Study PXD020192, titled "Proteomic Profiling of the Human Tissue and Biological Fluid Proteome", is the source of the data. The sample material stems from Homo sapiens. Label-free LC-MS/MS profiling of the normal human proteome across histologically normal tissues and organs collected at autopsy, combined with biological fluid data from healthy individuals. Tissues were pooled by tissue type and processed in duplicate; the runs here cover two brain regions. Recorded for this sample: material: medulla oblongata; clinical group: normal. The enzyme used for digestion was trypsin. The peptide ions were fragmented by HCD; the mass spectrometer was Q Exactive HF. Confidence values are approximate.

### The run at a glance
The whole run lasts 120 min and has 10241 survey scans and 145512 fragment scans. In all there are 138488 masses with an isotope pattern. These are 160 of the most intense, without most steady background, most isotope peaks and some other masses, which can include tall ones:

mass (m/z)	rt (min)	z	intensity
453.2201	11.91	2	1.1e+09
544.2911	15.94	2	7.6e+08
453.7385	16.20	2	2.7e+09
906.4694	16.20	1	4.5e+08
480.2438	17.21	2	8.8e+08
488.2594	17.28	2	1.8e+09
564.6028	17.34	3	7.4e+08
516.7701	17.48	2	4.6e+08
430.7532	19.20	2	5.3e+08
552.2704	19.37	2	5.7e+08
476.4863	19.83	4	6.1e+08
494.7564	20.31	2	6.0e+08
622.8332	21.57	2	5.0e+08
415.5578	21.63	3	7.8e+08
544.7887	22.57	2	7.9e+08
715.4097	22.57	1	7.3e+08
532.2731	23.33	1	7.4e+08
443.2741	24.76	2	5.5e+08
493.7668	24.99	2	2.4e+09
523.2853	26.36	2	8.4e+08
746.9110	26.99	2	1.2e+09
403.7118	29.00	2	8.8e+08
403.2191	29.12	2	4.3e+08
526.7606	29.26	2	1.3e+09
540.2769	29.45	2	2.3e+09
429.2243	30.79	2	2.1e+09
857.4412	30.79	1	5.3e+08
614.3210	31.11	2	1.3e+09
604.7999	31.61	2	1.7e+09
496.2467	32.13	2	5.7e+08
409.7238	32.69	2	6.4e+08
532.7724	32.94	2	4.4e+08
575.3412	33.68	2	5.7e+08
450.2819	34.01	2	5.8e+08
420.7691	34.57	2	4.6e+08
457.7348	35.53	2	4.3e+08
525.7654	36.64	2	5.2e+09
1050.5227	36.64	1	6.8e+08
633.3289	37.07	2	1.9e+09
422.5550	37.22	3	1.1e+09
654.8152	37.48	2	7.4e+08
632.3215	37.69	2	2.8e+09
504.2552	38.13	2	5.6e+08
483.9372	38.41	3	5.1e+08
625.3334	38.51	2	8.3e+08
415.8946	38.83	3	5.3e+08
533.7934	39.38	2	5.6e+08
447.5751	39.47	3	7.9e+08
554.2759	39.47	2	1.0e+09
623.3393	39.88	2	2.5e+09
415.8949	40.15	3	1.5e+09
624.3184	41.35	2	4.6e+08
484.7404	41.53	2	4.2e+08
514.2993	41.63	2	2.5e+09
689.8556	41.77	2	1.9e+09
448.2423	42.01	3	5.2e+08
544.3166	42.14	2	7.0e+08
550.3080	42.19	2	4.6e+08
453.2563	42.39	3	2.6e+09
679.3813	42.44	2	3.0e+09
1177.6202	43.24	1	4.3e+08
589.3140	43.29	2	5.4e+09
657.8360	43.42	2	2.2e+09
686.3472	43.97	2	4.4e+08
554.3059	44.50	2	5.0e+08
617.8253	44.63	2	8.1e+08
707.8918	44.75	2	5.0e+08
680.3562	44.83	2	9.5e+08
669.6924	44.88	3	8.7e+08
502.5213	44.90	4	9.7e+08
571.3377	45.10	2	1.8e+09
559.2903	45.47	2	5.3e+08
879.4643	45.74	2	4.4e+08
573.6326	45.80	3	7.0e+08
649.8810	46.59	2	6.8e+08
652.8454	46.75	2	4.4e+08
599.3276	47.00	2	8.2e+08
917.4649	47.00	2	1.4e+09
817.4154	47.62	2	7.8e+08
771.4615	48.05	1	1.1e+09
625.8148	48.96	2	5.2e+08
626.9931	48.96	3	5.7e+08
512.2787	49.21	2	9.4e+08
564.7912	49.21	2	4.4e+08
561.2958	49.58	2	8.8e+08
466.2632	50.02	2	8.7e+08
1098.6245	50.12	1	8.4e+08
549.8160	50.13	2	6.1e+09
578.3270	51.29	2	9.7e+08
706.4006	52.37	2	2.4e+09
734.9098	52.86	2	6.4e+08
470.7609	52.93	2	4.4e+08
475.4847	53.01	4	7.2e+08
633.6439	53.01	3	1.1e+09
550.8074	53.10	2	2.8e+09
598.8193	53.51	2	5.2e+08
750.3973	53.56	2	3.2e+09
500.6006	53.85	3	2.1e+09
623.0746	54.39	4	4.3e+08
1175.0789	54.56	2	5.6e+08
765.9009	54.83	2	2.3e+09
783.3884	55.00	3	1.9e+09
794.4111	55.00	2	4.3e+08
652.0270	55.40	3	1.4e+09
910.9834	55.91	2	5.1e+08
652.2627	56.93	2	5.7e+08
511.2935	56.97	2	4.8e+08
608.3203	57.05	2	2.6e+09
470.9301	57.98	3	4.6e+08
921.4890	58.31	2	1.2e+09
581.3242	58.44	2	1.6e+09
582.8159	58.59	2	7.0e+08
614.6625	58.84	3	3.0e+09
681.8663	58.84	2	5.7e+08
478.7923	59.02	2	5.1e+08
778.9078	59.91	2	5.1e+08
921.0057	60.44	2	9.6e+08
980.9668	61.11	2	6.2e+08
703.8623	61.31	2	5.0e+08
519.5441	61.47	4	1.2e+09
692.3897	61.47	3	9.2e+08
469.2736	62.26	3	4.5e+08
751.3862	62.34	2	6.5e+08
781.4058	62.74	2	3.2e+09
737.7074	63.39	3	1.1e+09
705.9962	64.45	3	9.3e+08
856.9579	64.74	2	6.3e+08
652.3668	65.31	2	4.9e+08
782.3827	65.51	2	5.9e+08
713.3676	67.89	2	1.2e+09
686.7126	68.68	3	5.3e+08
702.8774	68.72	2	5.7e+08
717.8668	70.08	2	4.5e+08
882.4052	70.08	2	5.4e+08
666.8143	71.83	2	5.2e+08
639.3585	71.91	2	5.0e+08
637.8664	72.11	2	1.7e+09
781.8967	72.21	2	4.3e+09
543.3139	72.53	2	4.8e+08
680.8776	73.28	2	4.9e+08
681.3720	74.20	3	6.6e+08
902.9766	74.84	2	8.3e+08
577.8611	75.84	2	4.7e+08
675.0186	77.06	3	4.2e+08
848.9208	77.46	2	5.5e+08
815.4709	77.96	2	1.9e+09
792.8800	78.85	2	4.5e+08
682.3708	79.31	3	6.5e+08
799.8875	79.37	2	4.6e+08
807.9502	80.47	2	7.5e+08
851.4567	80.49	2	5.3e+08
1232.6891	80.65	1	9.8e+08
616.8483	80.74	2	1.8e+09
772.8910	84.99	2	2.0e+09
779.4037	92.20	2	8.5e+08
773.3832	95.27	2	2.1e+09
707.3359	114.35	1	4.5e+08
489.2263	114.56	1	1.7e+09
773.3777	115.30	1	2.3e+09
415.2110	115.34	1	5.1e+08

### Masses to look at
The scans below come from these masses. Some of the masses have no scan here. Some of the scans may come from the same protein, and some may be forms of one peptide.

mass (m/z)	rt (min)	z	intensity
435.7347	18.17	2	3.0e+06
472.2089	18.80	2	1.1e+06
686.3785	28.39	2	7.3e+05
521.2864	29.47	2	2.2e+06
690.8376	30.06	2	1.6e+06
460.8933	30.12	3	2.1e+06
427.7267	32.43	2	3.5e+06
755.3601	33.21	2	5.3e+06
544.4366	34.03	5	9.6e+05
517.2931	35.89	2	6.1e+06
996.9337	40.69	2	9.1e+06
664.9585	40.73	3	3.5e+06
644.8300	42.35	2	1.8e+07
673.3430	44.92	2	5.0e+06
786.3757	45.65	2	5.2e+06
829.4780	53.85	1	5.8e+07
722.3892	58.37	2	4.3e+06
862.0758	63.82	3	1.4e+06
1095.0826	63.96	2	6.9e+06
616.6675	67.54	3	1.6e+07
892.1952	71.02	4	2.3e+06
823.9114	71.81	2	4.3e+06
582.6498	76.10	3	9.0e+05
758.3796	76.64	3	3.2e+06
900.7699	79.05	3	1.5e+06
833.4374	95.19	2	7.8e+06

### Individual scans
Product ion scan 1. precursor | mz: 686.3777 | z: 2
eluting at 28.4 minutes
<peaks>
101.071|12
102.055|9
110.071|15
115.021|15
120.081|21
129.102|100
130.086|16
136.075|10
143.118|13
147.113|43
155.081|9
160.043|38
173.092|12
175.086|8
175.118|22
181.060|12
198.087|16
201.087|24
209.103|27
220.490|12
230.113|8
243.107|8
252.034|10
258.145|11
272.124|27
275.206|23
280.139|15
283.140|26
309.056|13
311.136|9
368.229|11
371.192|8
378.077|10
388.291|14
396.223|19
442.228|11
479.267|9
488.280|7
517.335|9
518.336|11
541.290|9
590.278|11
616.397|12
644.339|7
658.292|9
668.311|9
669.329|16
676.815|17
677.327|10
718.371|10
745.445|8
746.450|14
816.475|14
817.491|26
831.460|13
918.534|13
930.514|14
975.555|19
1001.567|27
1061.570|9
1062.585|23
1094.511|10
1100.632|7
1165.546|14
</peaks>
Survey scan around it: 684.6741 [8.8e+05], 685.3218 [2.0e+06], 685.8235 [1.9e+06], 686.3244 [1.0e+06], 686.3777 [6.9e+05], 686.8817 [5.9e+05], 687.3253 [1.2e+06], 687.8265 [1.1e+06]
First choice: AEAVAVLKGEQEK, probability 0.99
Protein: Microtubule-associated protein 2 (MAP2, P11137)
Assigned peaks:
ion	m/z
y1	147.11
y5	590.28
y6	718.37
y7	831.46
y8	930.51
y9	1001.57
y10	1100.63
b2	201.09
b3	272.12
b4	371.19
b5	442.23
b6	541.29
y1-H2O	129.10
y1-NH3	130.09
y2-H2O	258.15
a2	173.09
immonium Q	101.07
immonium E	102.06

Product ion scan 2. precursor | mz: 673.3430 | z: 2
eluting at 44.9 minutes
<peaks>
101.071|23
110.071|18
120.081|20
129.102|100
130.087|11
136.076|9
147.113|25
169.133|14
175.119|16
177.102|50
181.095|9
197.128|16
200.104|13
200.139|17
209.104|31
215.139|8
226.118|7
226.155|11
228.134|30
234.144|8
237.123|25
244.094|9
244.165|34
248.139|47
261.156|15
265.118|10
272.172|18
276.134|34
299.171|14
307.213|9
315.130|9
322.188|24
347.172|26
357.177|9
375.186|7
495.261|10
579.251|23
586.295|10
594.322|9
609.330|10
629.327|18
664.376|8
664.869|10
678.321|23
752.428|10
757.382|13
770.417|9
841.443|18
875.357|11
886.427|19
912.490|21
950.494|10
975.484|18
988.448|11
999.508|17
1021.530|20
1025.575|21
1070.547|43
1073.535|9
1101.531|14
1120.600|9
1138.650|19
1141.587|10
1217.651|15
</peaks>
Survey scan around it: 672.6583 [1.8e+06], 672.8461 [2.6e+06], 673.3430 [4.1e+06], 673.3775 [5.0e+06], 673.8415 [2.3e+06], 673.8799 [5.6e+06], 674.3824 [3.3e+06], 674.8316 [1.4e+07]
First choice: (cam)-FAALEQPEVER, probability 0.80
Protein: Microtubule-associated protein 2 (MAP2, P11137), if the peptide is right
Assigned peaks:
ion	m/z
y1	175.12
y5	629.33
y6	757.38
y7	886.43
y8	999.51
y9	1070.55
y10	1141.59
b2	276.13
b3	347.17
a1	177.10
a2	248.14
immonium Q	101.07
immonium F	120.08

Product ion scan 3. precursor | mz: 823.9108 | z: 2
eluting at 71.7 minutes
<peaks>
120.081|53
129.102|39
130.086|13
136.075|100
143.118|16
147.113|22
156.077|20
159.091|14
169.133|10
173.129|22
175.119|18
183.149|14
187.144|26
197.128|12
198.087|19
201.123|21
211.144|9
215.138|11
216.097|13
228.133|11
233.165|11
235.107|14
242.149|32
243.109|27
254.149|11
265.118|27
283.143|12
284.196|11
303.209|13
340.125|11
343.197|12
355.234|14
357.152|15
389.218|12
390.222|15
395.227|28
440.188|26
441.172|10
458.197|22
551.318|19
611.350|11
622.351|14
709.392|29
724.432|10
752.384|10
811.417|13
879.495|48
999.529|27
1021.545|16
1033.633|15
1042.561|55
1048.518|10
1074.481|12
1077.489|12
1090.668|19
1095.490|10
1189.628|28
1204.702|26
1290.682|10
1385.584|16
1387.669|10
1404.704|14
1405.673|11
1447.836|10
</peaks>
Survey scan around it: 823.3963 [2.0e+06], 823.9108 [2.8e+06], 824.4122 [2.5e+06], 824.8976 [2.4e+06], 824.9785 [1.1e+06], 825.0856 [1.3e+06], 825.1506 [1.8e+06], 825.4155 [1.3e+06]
First choice: (cam)-ANNTFYGLSAGVFTK, probability 0.55
Protein: Aldehyde dehydrogenase 1A1 (ALDH1A1, P00352), if the peptide is right
Assigned peaks:
ion	m/z
y1	147.11
y3	395.23
y5	551.32
y6	622.35
y7	709.39
y9	879.50
y10	1042.56
y11	1189.63
y12	1290.68
y13	1404.70
b2	243.11
b3	357.15
b4	458.20
y1-H2O	129.10
y1-NH3	130.09
y13-NH3	1387.67
b3-NH3	340.13
b4-H2O	440.19
b4-NH3	441.17
internal-LS-CO	173.13
internal-NT-H2O	198.09
internal-LS	201.12
internal-NT	216.10
internal-AGV	228.13
immonium F	120.08
immonium Y	136.08

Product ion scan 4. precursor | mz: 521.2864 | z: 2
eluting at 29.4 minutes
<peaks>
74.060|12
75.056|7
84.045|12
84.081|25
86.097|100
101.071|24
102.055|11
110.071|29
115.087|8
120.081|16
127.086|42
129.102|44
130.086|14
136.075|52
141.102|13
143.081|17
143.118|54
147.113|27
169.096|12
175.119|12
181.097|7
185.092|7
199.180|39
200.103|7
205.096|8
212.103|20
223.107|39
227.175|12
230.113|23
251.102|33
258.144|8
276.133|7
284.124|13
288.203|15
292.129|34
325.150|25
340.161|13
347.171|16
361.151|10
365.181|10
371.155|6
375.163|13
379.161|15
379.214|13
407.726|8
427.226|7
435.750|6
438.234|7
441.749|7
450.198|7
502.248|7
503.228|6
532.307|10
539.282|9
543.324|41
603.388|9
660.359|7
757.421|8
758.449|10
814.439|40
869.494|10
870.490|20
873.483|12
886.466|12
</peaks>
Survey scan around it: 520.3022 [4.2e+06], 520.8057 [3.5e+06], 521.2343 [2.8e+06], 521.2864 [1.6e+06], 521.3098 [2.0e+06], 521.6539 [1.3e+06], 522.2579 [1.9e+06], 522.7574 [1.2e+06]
First choice: PADSKPGTIR, probability 0.75
Protein: Nucleoside diphosphate kinase B (NME2, P22392) (or a close relative), if the peptide is right
Assigned peaks:
ion	m/z
y1	175.12
y2	288.20
y5	543.32
y7	758.45
y8	873.48
b2	169.10
b3	284.12
b4	371.16
a2	141.10
immonium T	74.06
immonium K-NH3	84.08
immonium L/I	86.10

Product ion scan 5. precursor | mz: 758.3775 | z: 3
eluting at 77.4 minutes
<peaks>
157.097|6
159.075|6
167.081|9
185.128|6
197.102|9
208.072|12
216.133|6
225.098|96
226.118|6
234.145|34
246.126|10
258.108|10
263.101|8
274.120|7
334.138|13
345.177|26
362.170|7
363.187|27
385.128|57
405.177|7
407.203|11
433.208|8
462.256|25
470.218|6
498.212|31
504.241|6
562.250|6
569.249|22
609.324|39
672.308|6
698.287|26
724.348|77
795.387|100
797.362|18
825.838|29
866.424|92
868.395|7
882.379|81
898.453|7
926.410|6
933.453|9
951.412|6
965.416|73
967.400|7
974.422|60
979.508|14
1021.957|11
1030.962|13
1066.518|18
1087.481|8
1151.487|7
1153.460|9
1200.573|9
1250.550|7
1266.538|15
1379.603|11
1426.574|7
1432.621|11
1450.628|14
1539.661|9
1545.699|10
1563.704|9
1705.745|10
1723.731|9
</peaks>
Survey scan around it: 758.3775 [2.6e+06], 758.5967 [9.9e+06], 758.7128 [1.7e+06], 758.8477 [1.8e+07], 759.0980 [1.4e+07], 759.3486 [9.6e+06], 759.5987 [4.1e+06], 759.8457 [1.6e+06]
First choice: TGVGYPQLSAVIEC(cam)ADSAHGLK, probability 0.60
Protein: GMP reductase 1 (GMPR, P36959), if the peptide is right
Assigned peaks:
ion	m/z
y10	1087.48
y11	1200.57
y17^2+	898.45
b2	159.08

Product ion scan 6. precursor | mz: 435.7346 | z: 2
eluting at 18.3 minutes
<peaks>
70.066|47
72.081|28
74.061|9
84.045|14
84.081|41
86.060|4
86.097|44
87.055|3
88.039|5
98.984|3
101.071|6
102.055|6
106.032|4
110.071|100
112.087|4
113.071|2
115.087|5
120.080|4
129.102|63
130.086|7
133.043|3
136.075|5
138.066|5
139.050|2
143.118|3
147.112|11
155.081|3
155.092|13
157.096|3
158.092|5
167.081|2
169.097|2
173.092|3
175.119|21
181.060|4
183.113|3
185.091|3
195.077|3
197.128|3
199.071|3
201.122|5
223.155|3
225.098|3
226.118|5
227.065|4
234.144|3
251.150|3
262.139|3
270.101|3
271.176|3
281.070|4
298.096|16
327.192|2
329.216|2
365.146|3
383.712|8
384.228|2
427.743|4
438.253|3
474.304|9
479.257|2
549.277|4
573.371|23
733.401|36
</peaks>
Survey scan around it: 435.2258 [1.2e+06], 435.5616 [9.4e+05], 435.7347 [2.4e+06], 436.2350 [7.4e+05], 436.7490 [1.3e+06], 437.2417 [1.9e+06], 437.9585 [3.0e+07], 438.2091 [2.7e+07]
First choice: HC(cam)VSVLR, probability 0.95
Protein: Lethal(2) giant larvae protein homolog 1 (LLGL1, Q15334)
Assigned peaks:
ion	m/z
y1	175.12
y4	474.30
y5	573.37
y6	733.40
b2	298.10
y1-NH3	158.09
y2-NH3	271.18
a2	270.10
immonium V	72.08
immonium L/I	86.10
immonium H	110.07
immonium R-NH3	112.09
immonium C(cam)	133.04

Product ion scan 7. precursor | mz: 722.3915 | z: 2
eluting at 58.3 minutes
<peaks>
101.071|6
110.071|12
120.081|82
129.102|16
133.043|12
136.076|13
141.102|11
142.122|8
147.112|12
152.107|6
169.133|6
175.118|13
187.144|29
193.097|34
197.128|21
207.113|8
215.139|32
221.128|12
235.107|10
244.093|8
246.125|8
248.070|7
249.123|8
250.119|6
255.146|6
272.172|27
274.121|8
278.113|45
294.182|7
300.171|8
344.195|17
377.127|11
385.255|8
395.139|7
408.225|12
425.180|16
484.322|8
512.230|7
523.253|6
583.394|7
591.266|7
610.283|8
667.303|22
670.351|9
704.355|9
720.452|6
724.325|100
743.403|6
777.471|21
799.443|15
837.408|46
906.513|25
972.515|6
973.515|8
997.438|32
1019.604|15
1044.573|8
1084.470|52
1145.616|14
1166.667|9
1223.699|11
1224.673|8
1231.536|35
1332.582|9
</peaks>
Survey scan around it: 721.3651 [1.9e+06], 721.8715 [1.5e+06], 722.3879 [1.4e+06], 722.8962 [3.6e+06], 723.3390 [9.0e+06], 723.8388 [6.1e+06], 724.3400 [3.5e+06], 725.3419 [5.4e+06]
First choice: (cam)-YGFIEGHVVIPR, probability 0.90
Protein: CD44 antigen (CD44, P16070)
Assigned peaks:
ion	m/z
y1	175.12
y2	272.17
y3	385.26
y4	484.32
y5	583.39
y6	720.45
y7	777.47
y8	906.51
y9	1019.60
y10	1166.67
y11	1223.70
b2	278.11
b3	425.18
b5	667.30
b6	724.33
y2-NH3	255.15
a1	193.10
a2	250.12
immonium H	110.07
immonium F	120.08
immonium Y	136.08

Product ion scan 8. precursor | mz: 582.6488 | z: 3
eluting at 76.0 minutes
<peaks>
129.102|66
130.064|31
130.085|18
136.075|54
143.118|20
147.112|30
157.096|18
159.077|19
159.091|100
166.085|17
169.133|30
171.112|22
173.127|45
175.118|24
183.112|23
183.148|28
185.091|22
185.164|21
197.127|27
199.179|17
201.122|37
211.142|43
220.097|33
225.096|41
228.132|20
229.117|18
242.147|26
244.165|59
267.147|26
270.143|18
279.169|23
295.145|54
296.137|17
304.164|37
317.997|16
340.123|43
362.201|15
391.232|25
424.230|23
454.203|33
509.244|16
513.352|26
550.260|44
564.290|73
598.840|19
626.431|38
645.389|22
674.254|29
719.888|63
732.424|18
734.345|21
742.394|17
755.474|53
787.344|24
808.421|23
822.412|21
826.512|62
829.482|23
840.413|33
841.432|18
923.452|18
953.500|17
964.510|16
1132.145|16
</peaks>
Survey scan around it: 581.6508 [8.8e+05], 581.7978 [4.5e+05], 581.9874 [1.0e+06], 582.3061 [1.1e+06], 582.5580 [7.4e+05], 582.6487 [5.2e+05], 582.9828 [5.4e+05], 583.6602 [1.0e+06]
First choice: SHDPLPSWAELLRPK, probability 0.99
Protein: Pre-B-cell leukemia transcription factor-interacting protein 1 (PBXIP1, Q96AQ6)
Assigned peaks:
ion	m/z
y1	147.11
y2	244.17
y4	513.35
y5	626.43
y6	755.47
y7	826.51
y10^2+	598.84
b2	225.10
b3	340.12
b5	550.26
b7	734.35
y1-H2O	129.10
y1-NH3	130.09
immonium W	159.09

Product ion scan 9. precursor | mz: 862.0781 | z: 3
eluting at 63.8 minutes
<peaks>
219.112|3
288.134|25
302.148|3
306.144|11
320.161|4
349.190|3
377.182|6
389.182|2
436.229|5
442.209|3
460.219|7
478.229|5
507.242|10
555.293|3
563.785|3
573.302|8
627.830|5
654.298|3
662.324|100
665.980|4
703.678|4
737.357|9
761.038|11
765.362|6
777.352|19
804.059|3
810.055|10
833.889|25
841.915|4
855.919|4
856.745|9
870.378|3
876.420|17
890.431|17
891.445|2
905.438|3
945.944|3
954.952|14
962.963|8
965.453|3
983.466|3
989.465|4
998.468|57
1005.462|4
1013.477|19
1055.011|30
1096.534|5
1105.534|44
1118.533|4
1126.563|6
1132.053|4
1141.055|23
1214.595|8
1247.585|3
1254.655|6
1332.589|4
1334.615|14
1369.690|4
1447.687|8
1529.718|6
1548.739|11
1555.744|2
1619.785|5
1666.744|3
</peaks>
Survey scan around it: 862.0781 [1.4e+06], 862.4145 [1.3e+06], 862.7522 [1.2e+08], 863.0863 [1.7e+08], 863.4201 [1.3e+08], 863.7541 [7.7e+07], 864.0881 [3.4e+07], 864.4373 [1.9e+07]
First choice: (ac)-GAFASLSELHC(cam)DKLHVDPENFR, probability 0.70
Protein: Hemoglobin fetal subunit beta (P02081, Bos taurus) (or a close relative), a common contaminant, if the peptide is right
Assigned peaks:
ion	m/z
y3	436.23
y5	662.32
y6	777.35
y7	876.42
y8	1013.48
y8^2+	507.24
y9	1126.56
y9^2+	563.79
y10	1254.66
y10^2+	627.83
y11	1369.69
y12	1529.72
y12^2+	765.36
y13^2+	833.89
y14^2+	890.43
y15^2+	954.95
y16^2+	998.47
y17^2+	1055.01
b4	389.18
y15-H2O^2+	945.94
y16-H2O^2+	989.47
internal-AF	219.11
internal-FAS-H2O	288.13
internal-FAS	306.14
internal-AFAS	377.18

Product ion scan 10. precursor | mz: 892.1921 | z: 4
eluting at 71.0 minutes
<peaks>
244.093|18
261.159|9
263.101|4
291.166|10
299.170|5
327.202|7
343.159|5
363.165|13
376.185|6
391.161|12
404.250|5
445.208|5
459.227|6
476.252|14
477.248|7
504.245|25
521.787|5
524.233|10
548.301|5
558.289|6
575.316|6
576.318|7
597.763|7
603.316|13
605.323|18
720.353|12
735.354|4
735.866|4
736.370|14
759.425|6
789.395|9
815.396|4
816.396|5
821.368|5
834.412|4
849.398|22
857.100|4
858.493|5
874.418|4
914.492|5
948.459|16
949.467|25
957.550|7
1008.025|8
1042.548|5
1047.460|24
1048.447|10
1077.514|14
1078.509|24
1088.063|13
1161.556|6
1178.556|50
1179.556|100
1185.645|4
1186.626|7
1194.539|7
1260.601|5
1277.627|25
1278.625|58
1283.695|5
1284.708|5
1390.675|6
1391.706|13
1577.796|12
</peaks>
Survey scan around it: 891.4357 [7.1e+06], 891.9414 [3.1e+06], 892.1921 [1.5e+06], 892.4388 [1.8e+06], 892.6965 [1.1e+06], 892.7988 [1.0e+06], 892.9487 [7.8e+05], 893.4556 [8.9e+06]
First choice: GIYLRDPVQVAAPSDHGVGIEPVFPENTENSEK picked at isotope +1, probability 0.35 / GIYLRDPVQ(deam)VAAPSDHGVGIEPVFPENTENSEK, probability 0.15
The 1 Da shift has two readings: isotope or deamidation.
Protein: Tripeptidyl-peptidase 2 (TPP2, P29144), if the peptide is right
Assigned peaks, taking the likeliest candidate:
ion	m/z
y7	821.37
y9	1047.46
y9^2+	524.23
y10	1194.54
y10^2+	597.76
y12	1390.68
b8	914.49
b9	1042.55
b9^2+	521.79
b12	1283.70
b21^2+	1088.06
y4-H2O	459.23
b12 isotope	1284.71

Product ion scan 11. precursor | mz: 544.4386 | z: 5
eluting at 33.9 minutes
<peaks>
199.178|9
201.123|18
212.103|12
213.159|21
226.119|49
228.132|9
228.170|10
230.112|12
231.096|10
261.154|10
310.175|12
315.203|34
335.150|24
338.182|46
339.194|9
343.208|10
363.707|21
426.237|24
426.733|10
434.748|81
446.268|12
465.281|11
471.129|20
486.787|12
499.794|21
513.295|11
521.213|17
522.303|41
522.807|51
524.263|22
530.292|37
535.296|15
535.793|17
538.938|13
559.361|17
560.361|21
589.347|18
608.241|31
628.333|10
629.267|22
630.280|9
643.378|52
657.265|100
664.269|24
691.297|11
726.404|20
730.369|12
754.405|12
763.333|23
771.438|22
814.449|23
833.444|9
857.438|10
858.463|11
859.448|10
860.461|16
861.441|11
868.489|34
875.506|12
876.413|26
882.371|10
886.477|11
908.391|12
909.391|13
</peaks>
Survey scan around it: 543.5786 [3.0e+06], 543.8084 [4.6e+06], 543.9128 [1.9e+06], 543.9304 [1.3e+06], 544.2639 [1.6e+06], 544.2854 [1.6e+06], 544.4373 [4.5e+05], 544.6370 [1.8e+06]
First choice: not identified

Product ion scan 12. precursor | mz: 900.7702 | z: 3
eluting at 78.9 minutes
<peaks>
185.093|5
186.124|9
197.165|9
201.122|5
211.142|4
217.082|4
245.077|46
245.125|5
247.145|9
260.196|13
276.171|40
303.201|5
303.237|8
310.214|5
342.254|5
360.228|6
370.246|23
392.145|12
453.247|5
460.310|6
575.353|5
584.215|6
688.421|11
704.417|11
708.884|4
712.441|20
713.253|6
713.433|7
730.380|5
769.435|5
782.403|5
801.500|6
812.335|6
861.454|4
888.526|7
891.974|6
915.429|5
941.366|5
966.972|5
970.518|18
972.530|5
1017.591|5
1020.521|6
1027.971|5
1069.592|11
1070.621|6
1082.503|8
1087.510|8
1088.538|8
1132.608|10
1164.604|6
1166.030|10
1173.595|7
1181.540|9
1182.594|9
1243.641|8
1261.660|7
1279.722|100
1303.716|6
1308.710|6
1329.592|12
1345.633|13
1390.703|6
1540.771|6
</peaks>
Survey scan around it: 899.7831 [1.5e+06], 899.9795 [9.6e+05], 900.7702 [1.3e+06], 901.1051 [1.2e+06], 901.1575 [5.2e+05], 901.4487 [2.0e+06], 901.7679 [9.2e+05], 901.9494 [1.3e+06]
First choice: (cam)-KAIPPGC(cam)GDEVEEEDESILDTVIK, probability 0.80 / K(cam)AIPPGC(cam)GDEVEEEDESILDTVIK, probability 0.10
The fragments leave the site open.
Protein: Complexin-1 (CPLX1, O14810)
Assigned peaks, taking the likeliest candidate:
ion	m/z
y2	260.20
y4	460.31
y6	688.42
y7	801.50
y8	888.53
y9	1017.59
y10	1132.61
y11	1261.66
y12	1390.70
y21^2+	1166.03
b1	186.12
b3	370.25
b10	1082.50
b11	1181.54
y11-H2O	1243.64
a3	342.25
internal-PPGC(cam)GD	584.22

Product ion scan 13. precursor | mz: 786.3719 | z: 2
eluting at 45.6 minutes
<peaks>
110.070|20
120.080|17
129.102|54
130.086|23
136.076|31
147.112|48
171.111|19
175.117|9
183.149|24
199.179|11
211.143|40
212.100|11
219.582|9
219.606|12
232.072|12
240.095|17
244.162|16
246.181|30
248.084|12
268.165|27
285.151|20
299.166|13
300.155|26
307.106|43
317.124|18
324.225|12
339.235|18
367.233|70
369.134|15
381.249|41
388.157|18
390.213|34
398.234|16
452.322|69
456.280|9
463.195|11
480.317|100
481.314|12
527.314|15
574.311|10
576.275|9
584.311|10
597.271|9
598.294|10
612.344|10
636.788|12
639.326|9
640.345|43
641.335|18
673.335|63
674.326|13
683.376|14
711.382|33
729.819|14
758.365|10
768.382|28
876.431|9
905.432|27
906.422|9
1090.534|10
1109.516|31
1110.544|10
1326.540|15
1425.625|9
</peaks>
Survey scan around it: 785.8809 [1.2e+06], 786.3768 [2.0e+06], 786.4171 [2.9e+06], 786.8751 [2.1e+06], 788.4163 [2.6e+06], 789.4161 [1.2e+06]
First choice: LGEYGFHEYTEVK, probability 0.99
Protein: Aldehyde dehydrogenase 1A1 (ALDH1A1, P00352)
Assigned peaks:
ion	m/z
y1	147.11
y2	246.18
y5	639.33
y6	768.38
y7	905.43
y9	1109.52
y10^2+	636.79
y12^2+	729.82
b2	171.11
b3	300.16
b11	1326.54
b12	1425.63
y1-H2O	129.10
y1-NH3	130.09
immonium H	110.07
immonium F	120.08
immonium Y	136.08

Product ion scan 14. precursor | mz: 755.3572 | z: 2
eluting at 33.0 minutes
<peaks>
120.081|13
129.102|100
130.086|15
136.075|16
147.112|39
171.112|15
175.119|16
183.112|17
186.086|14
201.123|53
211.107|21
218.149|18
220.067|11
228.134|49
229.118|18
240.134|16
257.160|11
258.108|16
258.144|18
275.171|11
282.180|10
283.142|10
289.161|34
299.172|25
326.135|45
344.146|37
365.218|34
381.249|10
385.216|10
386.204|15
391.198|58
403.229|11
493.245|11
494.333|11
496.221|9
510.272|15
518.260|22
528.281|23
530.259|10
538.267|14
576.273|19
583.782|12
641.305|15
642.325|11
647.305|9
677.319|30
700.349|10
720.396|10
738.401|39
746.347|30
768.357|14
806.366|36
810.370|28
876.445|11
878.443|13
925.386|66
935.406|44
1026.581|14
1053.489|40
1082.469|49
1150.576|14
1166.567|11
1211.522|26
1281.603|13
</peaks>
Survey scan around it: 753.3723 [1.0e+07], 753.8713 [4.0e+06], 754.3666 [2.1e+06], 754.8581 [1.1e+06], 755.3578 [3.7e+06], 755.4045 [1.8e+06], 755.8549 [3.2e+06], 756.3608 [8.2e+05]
First choice: EVDLKDYEDQQK, probability 0.99
Protein: Fibrinogen alpha chain (FGA, P02671)
Assigned peaks:
ion	m/z
y1	147.11
y2	275.17
y3	403.23
y4	518.26
y5	647.31
y6	810.37
y7	925.39
y8	1053.49
y9	1166.57
y9^2+	583.78
y10	1281.60
y10^2+	641.31
b2	229.12
b3	344.15
b6	700.35
y1-H2O	129.10
y1-NH3	130.09
y2-H2O	257.16
y2-NH3	258.14
y3-H2O	385.22
y3-NH3	386.20
b2-H2O	211.11
b3-H2O	326.14
a2	201.12
prec-H2O^2+	746.35
immonium Y	136.08
Probable second peptide in the scan: LGQEFEETTADNR (2+, m/z 755.34): b2 171.11, y1 175.12, y2 289.16, b3 299.17, y5 576.27, y6 677.32, y7 806.37, y8 935.41, y9 1082.47, y10 1211.52

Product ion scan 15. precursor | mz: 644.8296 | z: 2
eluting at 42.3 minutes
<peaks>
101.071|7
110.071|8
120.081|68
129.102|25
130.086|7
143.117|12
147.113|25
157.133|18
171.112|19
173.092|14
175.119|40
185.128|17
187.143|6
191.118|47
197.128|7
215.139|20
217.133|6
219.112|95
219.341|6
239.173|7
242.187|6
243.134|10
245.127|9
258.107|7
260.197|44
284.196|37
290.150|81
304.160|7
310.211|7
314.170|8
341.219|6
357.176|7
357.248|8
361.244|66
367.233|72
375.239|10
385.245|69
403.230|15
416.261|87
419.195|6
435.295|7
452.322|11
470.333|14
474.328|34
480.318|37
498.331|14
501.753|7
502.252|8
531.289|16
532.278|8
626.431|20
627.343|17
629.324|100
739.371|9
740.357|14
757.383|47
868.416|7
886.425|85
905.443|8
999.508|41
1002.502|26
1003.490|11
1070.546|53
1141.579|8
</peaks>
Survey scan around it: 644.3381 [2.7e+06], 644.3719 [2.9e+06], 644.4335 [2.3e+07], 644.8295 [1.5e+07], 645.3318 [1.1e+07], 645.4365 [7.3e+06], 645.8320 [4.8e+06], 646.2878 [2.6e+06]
First choice: FAALEQPEVER, probability 0.99
Protein: Microtubule-associated protein 2 (MAP2, P11137)
Assigned peaks:
ion	m/z
y1	175.12
y2	304.16
y5	629.32
y8	999.51
y9	1070.55
y10	1141.58
b2	219.11
b3	290.15
b4	403.23
b5	532.28
b7	757.38
b8	886.43
b7-H2O	739.37
b7-NH3	740.36
b8-H2O	868.42
a2	191.12
a4	375.24
internal-AL-CO	157.13
internal-AL	185.13
internal-LE-CO	215.14
internal-LE	243.13
internal-EQ	258.11
internal-ALE	314.17
immonium Q	101.07
immonium F	120.08

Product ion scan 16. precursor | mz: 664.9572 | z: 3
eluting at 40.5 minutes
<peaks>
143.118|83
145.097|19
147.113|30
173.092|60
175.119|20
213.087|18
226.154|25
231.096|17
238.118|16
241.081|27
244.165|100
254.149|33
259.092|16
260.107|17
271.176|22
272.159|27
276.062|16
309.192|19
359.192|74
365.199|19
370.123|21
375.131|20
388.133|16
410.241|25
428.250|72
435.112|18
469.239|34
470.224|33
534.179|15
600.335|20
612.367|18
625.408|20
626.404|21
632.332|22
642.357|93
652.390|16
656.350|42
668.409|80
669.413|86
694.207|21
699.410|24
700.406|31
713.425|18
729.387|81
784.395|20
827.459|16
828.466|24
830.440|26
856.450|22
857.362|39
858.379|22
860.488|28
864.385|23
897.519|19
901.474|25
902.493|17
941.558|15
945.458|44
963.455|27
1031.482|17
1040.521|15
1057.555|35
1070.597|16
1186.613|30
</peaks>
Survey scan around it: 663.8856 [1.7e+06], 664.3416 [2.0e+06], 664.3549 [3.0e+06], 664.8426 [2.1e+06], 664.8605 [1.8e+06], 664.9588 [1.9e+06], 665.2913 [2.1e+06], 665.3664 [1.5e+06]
First choice: C(cam)NC(cam)VC(cam)PGTVDTPSLQER, probability 0.90
Protein: Dehydrogenase/reductase SDR family member 6 (BDH2, Q9BUT1)
Assigned peaks:
ion	m/z
y1	175.12
y5	632.33
y6	729.39
y6^2+	365.20
y7	830.44
y8	945.46
b3	435.11
b4	534.18
b5	694.21

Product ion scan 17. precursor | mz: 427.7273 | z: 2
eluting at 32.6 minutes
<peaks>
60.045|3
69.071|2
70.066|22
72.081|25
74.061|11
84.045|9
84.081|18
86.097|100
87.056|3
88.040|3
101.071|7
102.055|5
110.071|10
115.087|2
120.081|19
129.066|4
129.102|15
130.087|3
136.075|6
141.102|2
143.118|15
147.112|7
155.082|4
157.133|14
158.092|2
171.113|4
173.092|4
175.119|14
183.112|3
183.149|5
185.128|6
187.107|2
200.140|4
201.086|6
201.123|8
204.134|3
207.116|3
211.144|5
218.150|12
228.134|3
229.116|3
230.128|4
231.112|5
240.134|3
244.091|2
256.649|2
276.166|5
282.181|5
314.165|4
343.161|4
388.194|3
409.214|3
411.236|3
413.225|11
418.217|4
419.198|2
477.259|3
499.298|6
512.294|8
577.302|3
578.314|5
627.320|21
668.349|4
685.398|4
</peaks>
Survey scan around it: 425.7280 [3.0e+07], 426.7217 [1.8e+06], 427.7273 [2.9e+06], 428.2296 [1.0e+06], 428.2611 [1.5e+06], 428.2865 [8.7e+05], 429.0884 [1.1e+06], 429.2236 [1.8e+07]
First choice: NLDSIHR, probability 0.35
Protein: Coiled-coil domain-containing protein 102B (CCDC102B, Q68D86), if the peptide is right
Assigned peaks:
ion	m/z
y1	175.12
y4	512.29
y4^2+	256.65
y5	627.32
y5^2+	314.17
b2	228.13
b3	343.16
y1-NH3	158.09
a1	87.06
a2	200.14
immonium S	60.05
immonium L/I	86.10
immonium D	88.04
immonium H	110.07

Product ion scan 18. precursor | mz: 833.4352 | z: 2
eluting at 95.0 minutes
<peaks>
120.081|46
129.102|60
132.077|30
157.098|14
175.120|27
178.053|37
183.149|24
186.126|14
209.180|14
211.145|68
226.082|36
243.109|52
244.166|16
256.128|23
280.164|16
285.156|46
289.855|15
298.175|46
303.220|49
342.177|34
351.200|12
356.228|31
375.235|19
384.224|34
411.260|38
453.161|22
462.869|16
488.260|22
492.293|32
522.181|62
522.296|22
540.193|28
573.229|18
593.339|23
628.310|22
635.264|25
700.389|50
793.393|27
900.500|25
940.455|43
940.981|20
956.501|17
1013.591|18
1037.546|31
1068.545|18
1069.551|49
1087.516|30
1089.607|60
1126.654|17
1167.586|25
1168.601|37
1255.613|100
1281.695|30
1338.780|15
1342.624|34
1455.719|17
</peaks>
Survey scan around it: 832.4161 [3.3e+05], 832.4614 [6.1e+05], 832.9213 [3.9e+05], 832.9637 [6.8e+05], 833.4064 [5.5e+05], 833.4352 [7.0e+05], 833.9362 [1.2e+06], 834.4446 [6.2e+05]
First choice: LPLSPAFFGEDGIFR, probability 0.98
Protein: Pre-B-cell leukemia transcription factor-interacting protein 1 (PBXIP1, Q96AQ6)
Assigned peaks:
ion	m/z
y1	175.12
y4	492.29
y7	793.39
y8	940.46
y9	1087.52
y11	1255.61
y11^2+	628.31
y13	1455.72
b2	211.15
b4	411.26
a2	183.15
internal-SPA	256.13
internal-PLS-H2O	280.16
internal-PLS	298.18
immonium F	120.08

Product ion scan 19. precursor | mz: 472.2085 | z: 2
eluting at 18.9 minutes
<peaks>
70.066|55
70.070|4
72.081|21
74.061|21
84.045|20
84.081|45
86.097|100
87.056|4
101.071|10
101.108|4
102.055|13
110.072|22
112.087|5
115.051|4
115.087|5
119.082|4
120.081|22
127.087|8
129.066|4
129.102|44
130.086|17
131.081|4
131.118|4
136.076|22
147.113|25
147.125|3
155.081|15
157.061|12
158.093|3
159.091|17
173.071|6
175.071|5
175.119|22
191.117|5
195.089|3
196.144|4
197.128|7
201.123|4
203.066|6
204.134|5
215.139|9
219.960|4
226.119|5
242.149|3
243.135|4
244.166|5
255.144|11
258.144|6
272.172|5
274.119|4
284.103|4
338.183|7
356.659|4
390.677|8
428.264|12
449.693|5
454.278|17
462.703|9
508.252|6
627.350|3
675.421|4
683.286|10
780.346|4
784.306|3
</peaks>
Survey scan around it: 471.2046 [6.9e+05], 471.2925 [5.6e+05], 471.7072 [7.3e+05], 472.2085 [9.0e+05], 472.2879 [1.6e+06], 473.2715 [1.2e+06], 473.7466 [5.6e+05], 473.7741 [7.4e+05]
First choice: YPNC(cam)AYR, probability 0.90
Protein: Ribonuclease pancreatic (RNASE1, P07998)
Assigned peaks:
ion	m/z
y1	175.12
y2	338.18
y5	683.29
y6	780.35
y6^2+	390.68
y1-NH3	158.09
immonium P	70.07
immonium N	87.06
immonium R-NH3	112.09
immonium Y	136.08

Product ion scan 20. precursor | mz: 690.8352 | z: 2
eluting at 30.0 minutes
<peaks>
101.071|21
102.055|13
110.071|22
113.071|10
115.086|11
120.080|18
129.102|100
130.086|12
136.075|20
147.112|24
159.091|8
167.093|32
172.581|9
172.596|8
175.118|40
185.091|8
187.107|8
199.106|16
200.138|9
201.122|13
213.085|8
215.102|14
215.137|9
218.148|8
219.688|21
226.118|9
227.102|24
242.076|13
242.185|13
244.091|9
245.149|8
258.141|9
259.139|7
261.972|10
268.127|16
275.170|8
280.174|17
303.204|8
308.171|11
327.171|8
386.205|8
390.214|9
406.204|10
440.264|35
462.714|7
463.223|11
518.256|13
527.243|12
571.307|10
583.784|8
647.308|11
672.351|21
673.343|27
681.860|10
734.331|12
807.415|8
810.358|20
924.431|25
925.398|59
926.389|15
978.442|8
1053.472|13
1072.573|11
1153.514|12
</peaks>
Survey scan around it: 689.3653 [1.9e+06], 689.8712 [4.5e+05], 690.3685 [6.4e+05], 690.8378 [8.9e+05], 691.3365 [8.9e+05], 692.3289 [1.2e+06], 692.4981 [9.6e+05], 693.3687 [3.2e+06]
Compared with scan 14, this peptide measures about 129.04 Da lighter. Shared peaks include that scan's y1, y2, y4, y6, y8 and y9^2+. Moved by the same mass: scan 14's b3 to 215.10 (b2 here), b6 to 571.31 (b5 here).
First choice: VDLKDYEDQQK, probability 0.99
Protein: Fibrinogen alpha chain (FGA, P02671)
Assigned peaks:
ion	m/z
y1	147.11
y2	275.17
y4	518.26
y6	810.36
y8	1053.47
y8^2+	527.24
y9^2+	583.78
b2	215.10
b5	571.31
b8	978.44
y1-H2O	129.10
y1-NH3	130.09
y2-NH3	258.14
y3-NH3	386.21
a2	187.11
immonium Q	101.07
immonium E	102.06
immonium Y	136.08

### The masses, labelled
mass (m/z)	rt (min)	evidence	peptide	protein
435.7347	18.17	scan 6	HC(cam)VSVLR	LLGL1
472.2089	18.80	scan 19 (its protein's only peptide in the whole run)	YPNC(cam)AYR	RNASE1 (rests on one peptide)
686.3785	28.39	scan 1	AEAVAVLKGEQEK	MAP2
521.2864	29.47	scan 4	PADSKPGTIR (uncertain)	NME2 (or a close relative), if the peptide is right
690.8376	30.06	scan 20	VDLKDYEDQQK	FGA
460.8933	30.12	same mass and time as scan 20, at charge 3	VDLKDYEDQQK	FGA
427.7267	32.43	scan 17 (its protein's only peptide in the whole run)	NLDSIHR (only a guess)	CCDC102B, if the peptide is right (rests on one peptide)
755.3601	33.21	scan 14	EVDLKDYEDQQK	FGA
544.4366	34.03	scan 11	not assigned	-
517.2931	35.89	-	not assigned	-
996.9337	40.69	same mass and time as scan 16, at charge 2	C(cam)NC(cam)VC(cam)PGTVDTPSLQER	BDH2
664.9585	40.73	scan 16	C(cam)NC(cam)VC(cam)PGTVDTPSLQER	BDH2
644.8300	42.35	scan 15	FAALEQPEVER	MAP2
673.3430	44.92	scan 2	(cam)-FAALEQPEVER (uncertain)	MAP2, if the peptide is right
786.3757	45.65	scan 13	LGEYGFHEYTEVK	ALDH1A1
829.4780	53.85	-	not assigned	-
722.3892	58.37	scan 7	(cam)-YGFIEGHVVIPR	CD44
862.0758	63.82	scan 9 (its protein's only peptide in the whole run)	(ac)-GAFASLSELHC(cam)DKLHVDPENFR (uncertain)	Hemoglobin fetal subunit beta (P02081) of Bos taurus (or a close relative), a contaminant, if the peptide is right (rests on one peptide)
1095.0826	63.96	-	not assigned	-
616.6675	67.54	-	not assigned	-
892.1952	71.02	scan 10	GIYLRDPVQVAAPSDHGVGIEPVFPENTENSEK picked at isotope +1 (only a guess)	TPP2, if the peptide is right
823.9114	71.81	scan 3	(cam)-ANNTFYGLSAGVFTK (uncertain)	ALDH1A1, if the peptide is right
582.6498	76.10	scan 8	SHDPLPSWAELLRPK	PBXIP1
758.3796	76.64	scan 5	TGVGYPQLSAVIEC(cam)ADSAHGLK (uncertain)	GMPR, if the peptide is right
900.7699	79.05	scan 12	(cam)-KAIPPGC(cam)GDEVEEEDESILDTVIK (site uncertain)	CPLX1
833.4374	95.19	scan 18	LPLSPAFFGEDGIFR	PBXIP1

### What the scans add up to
- Scans 1 and 15: 2 peptides of Microtubule-associated protein 2 (MAP2, P11137). These scans cover residues 100-112 and 1311-1321 of its 1827 residues. Scan 2 may belong here too.
- Scans 8 and 18: 2 peptides of Pre-B-cell leukemia transcription factor-interacting protein 1 (PBXIP1, Q96AQ6). These scans cover residues 567-581 and 636-650 of its 731 residues.
- Scans 14 and 20: 2 peptides of Fibrinogen alpha chain (FGA, P02671). These scans cover residues 191-202 of its 866 residues.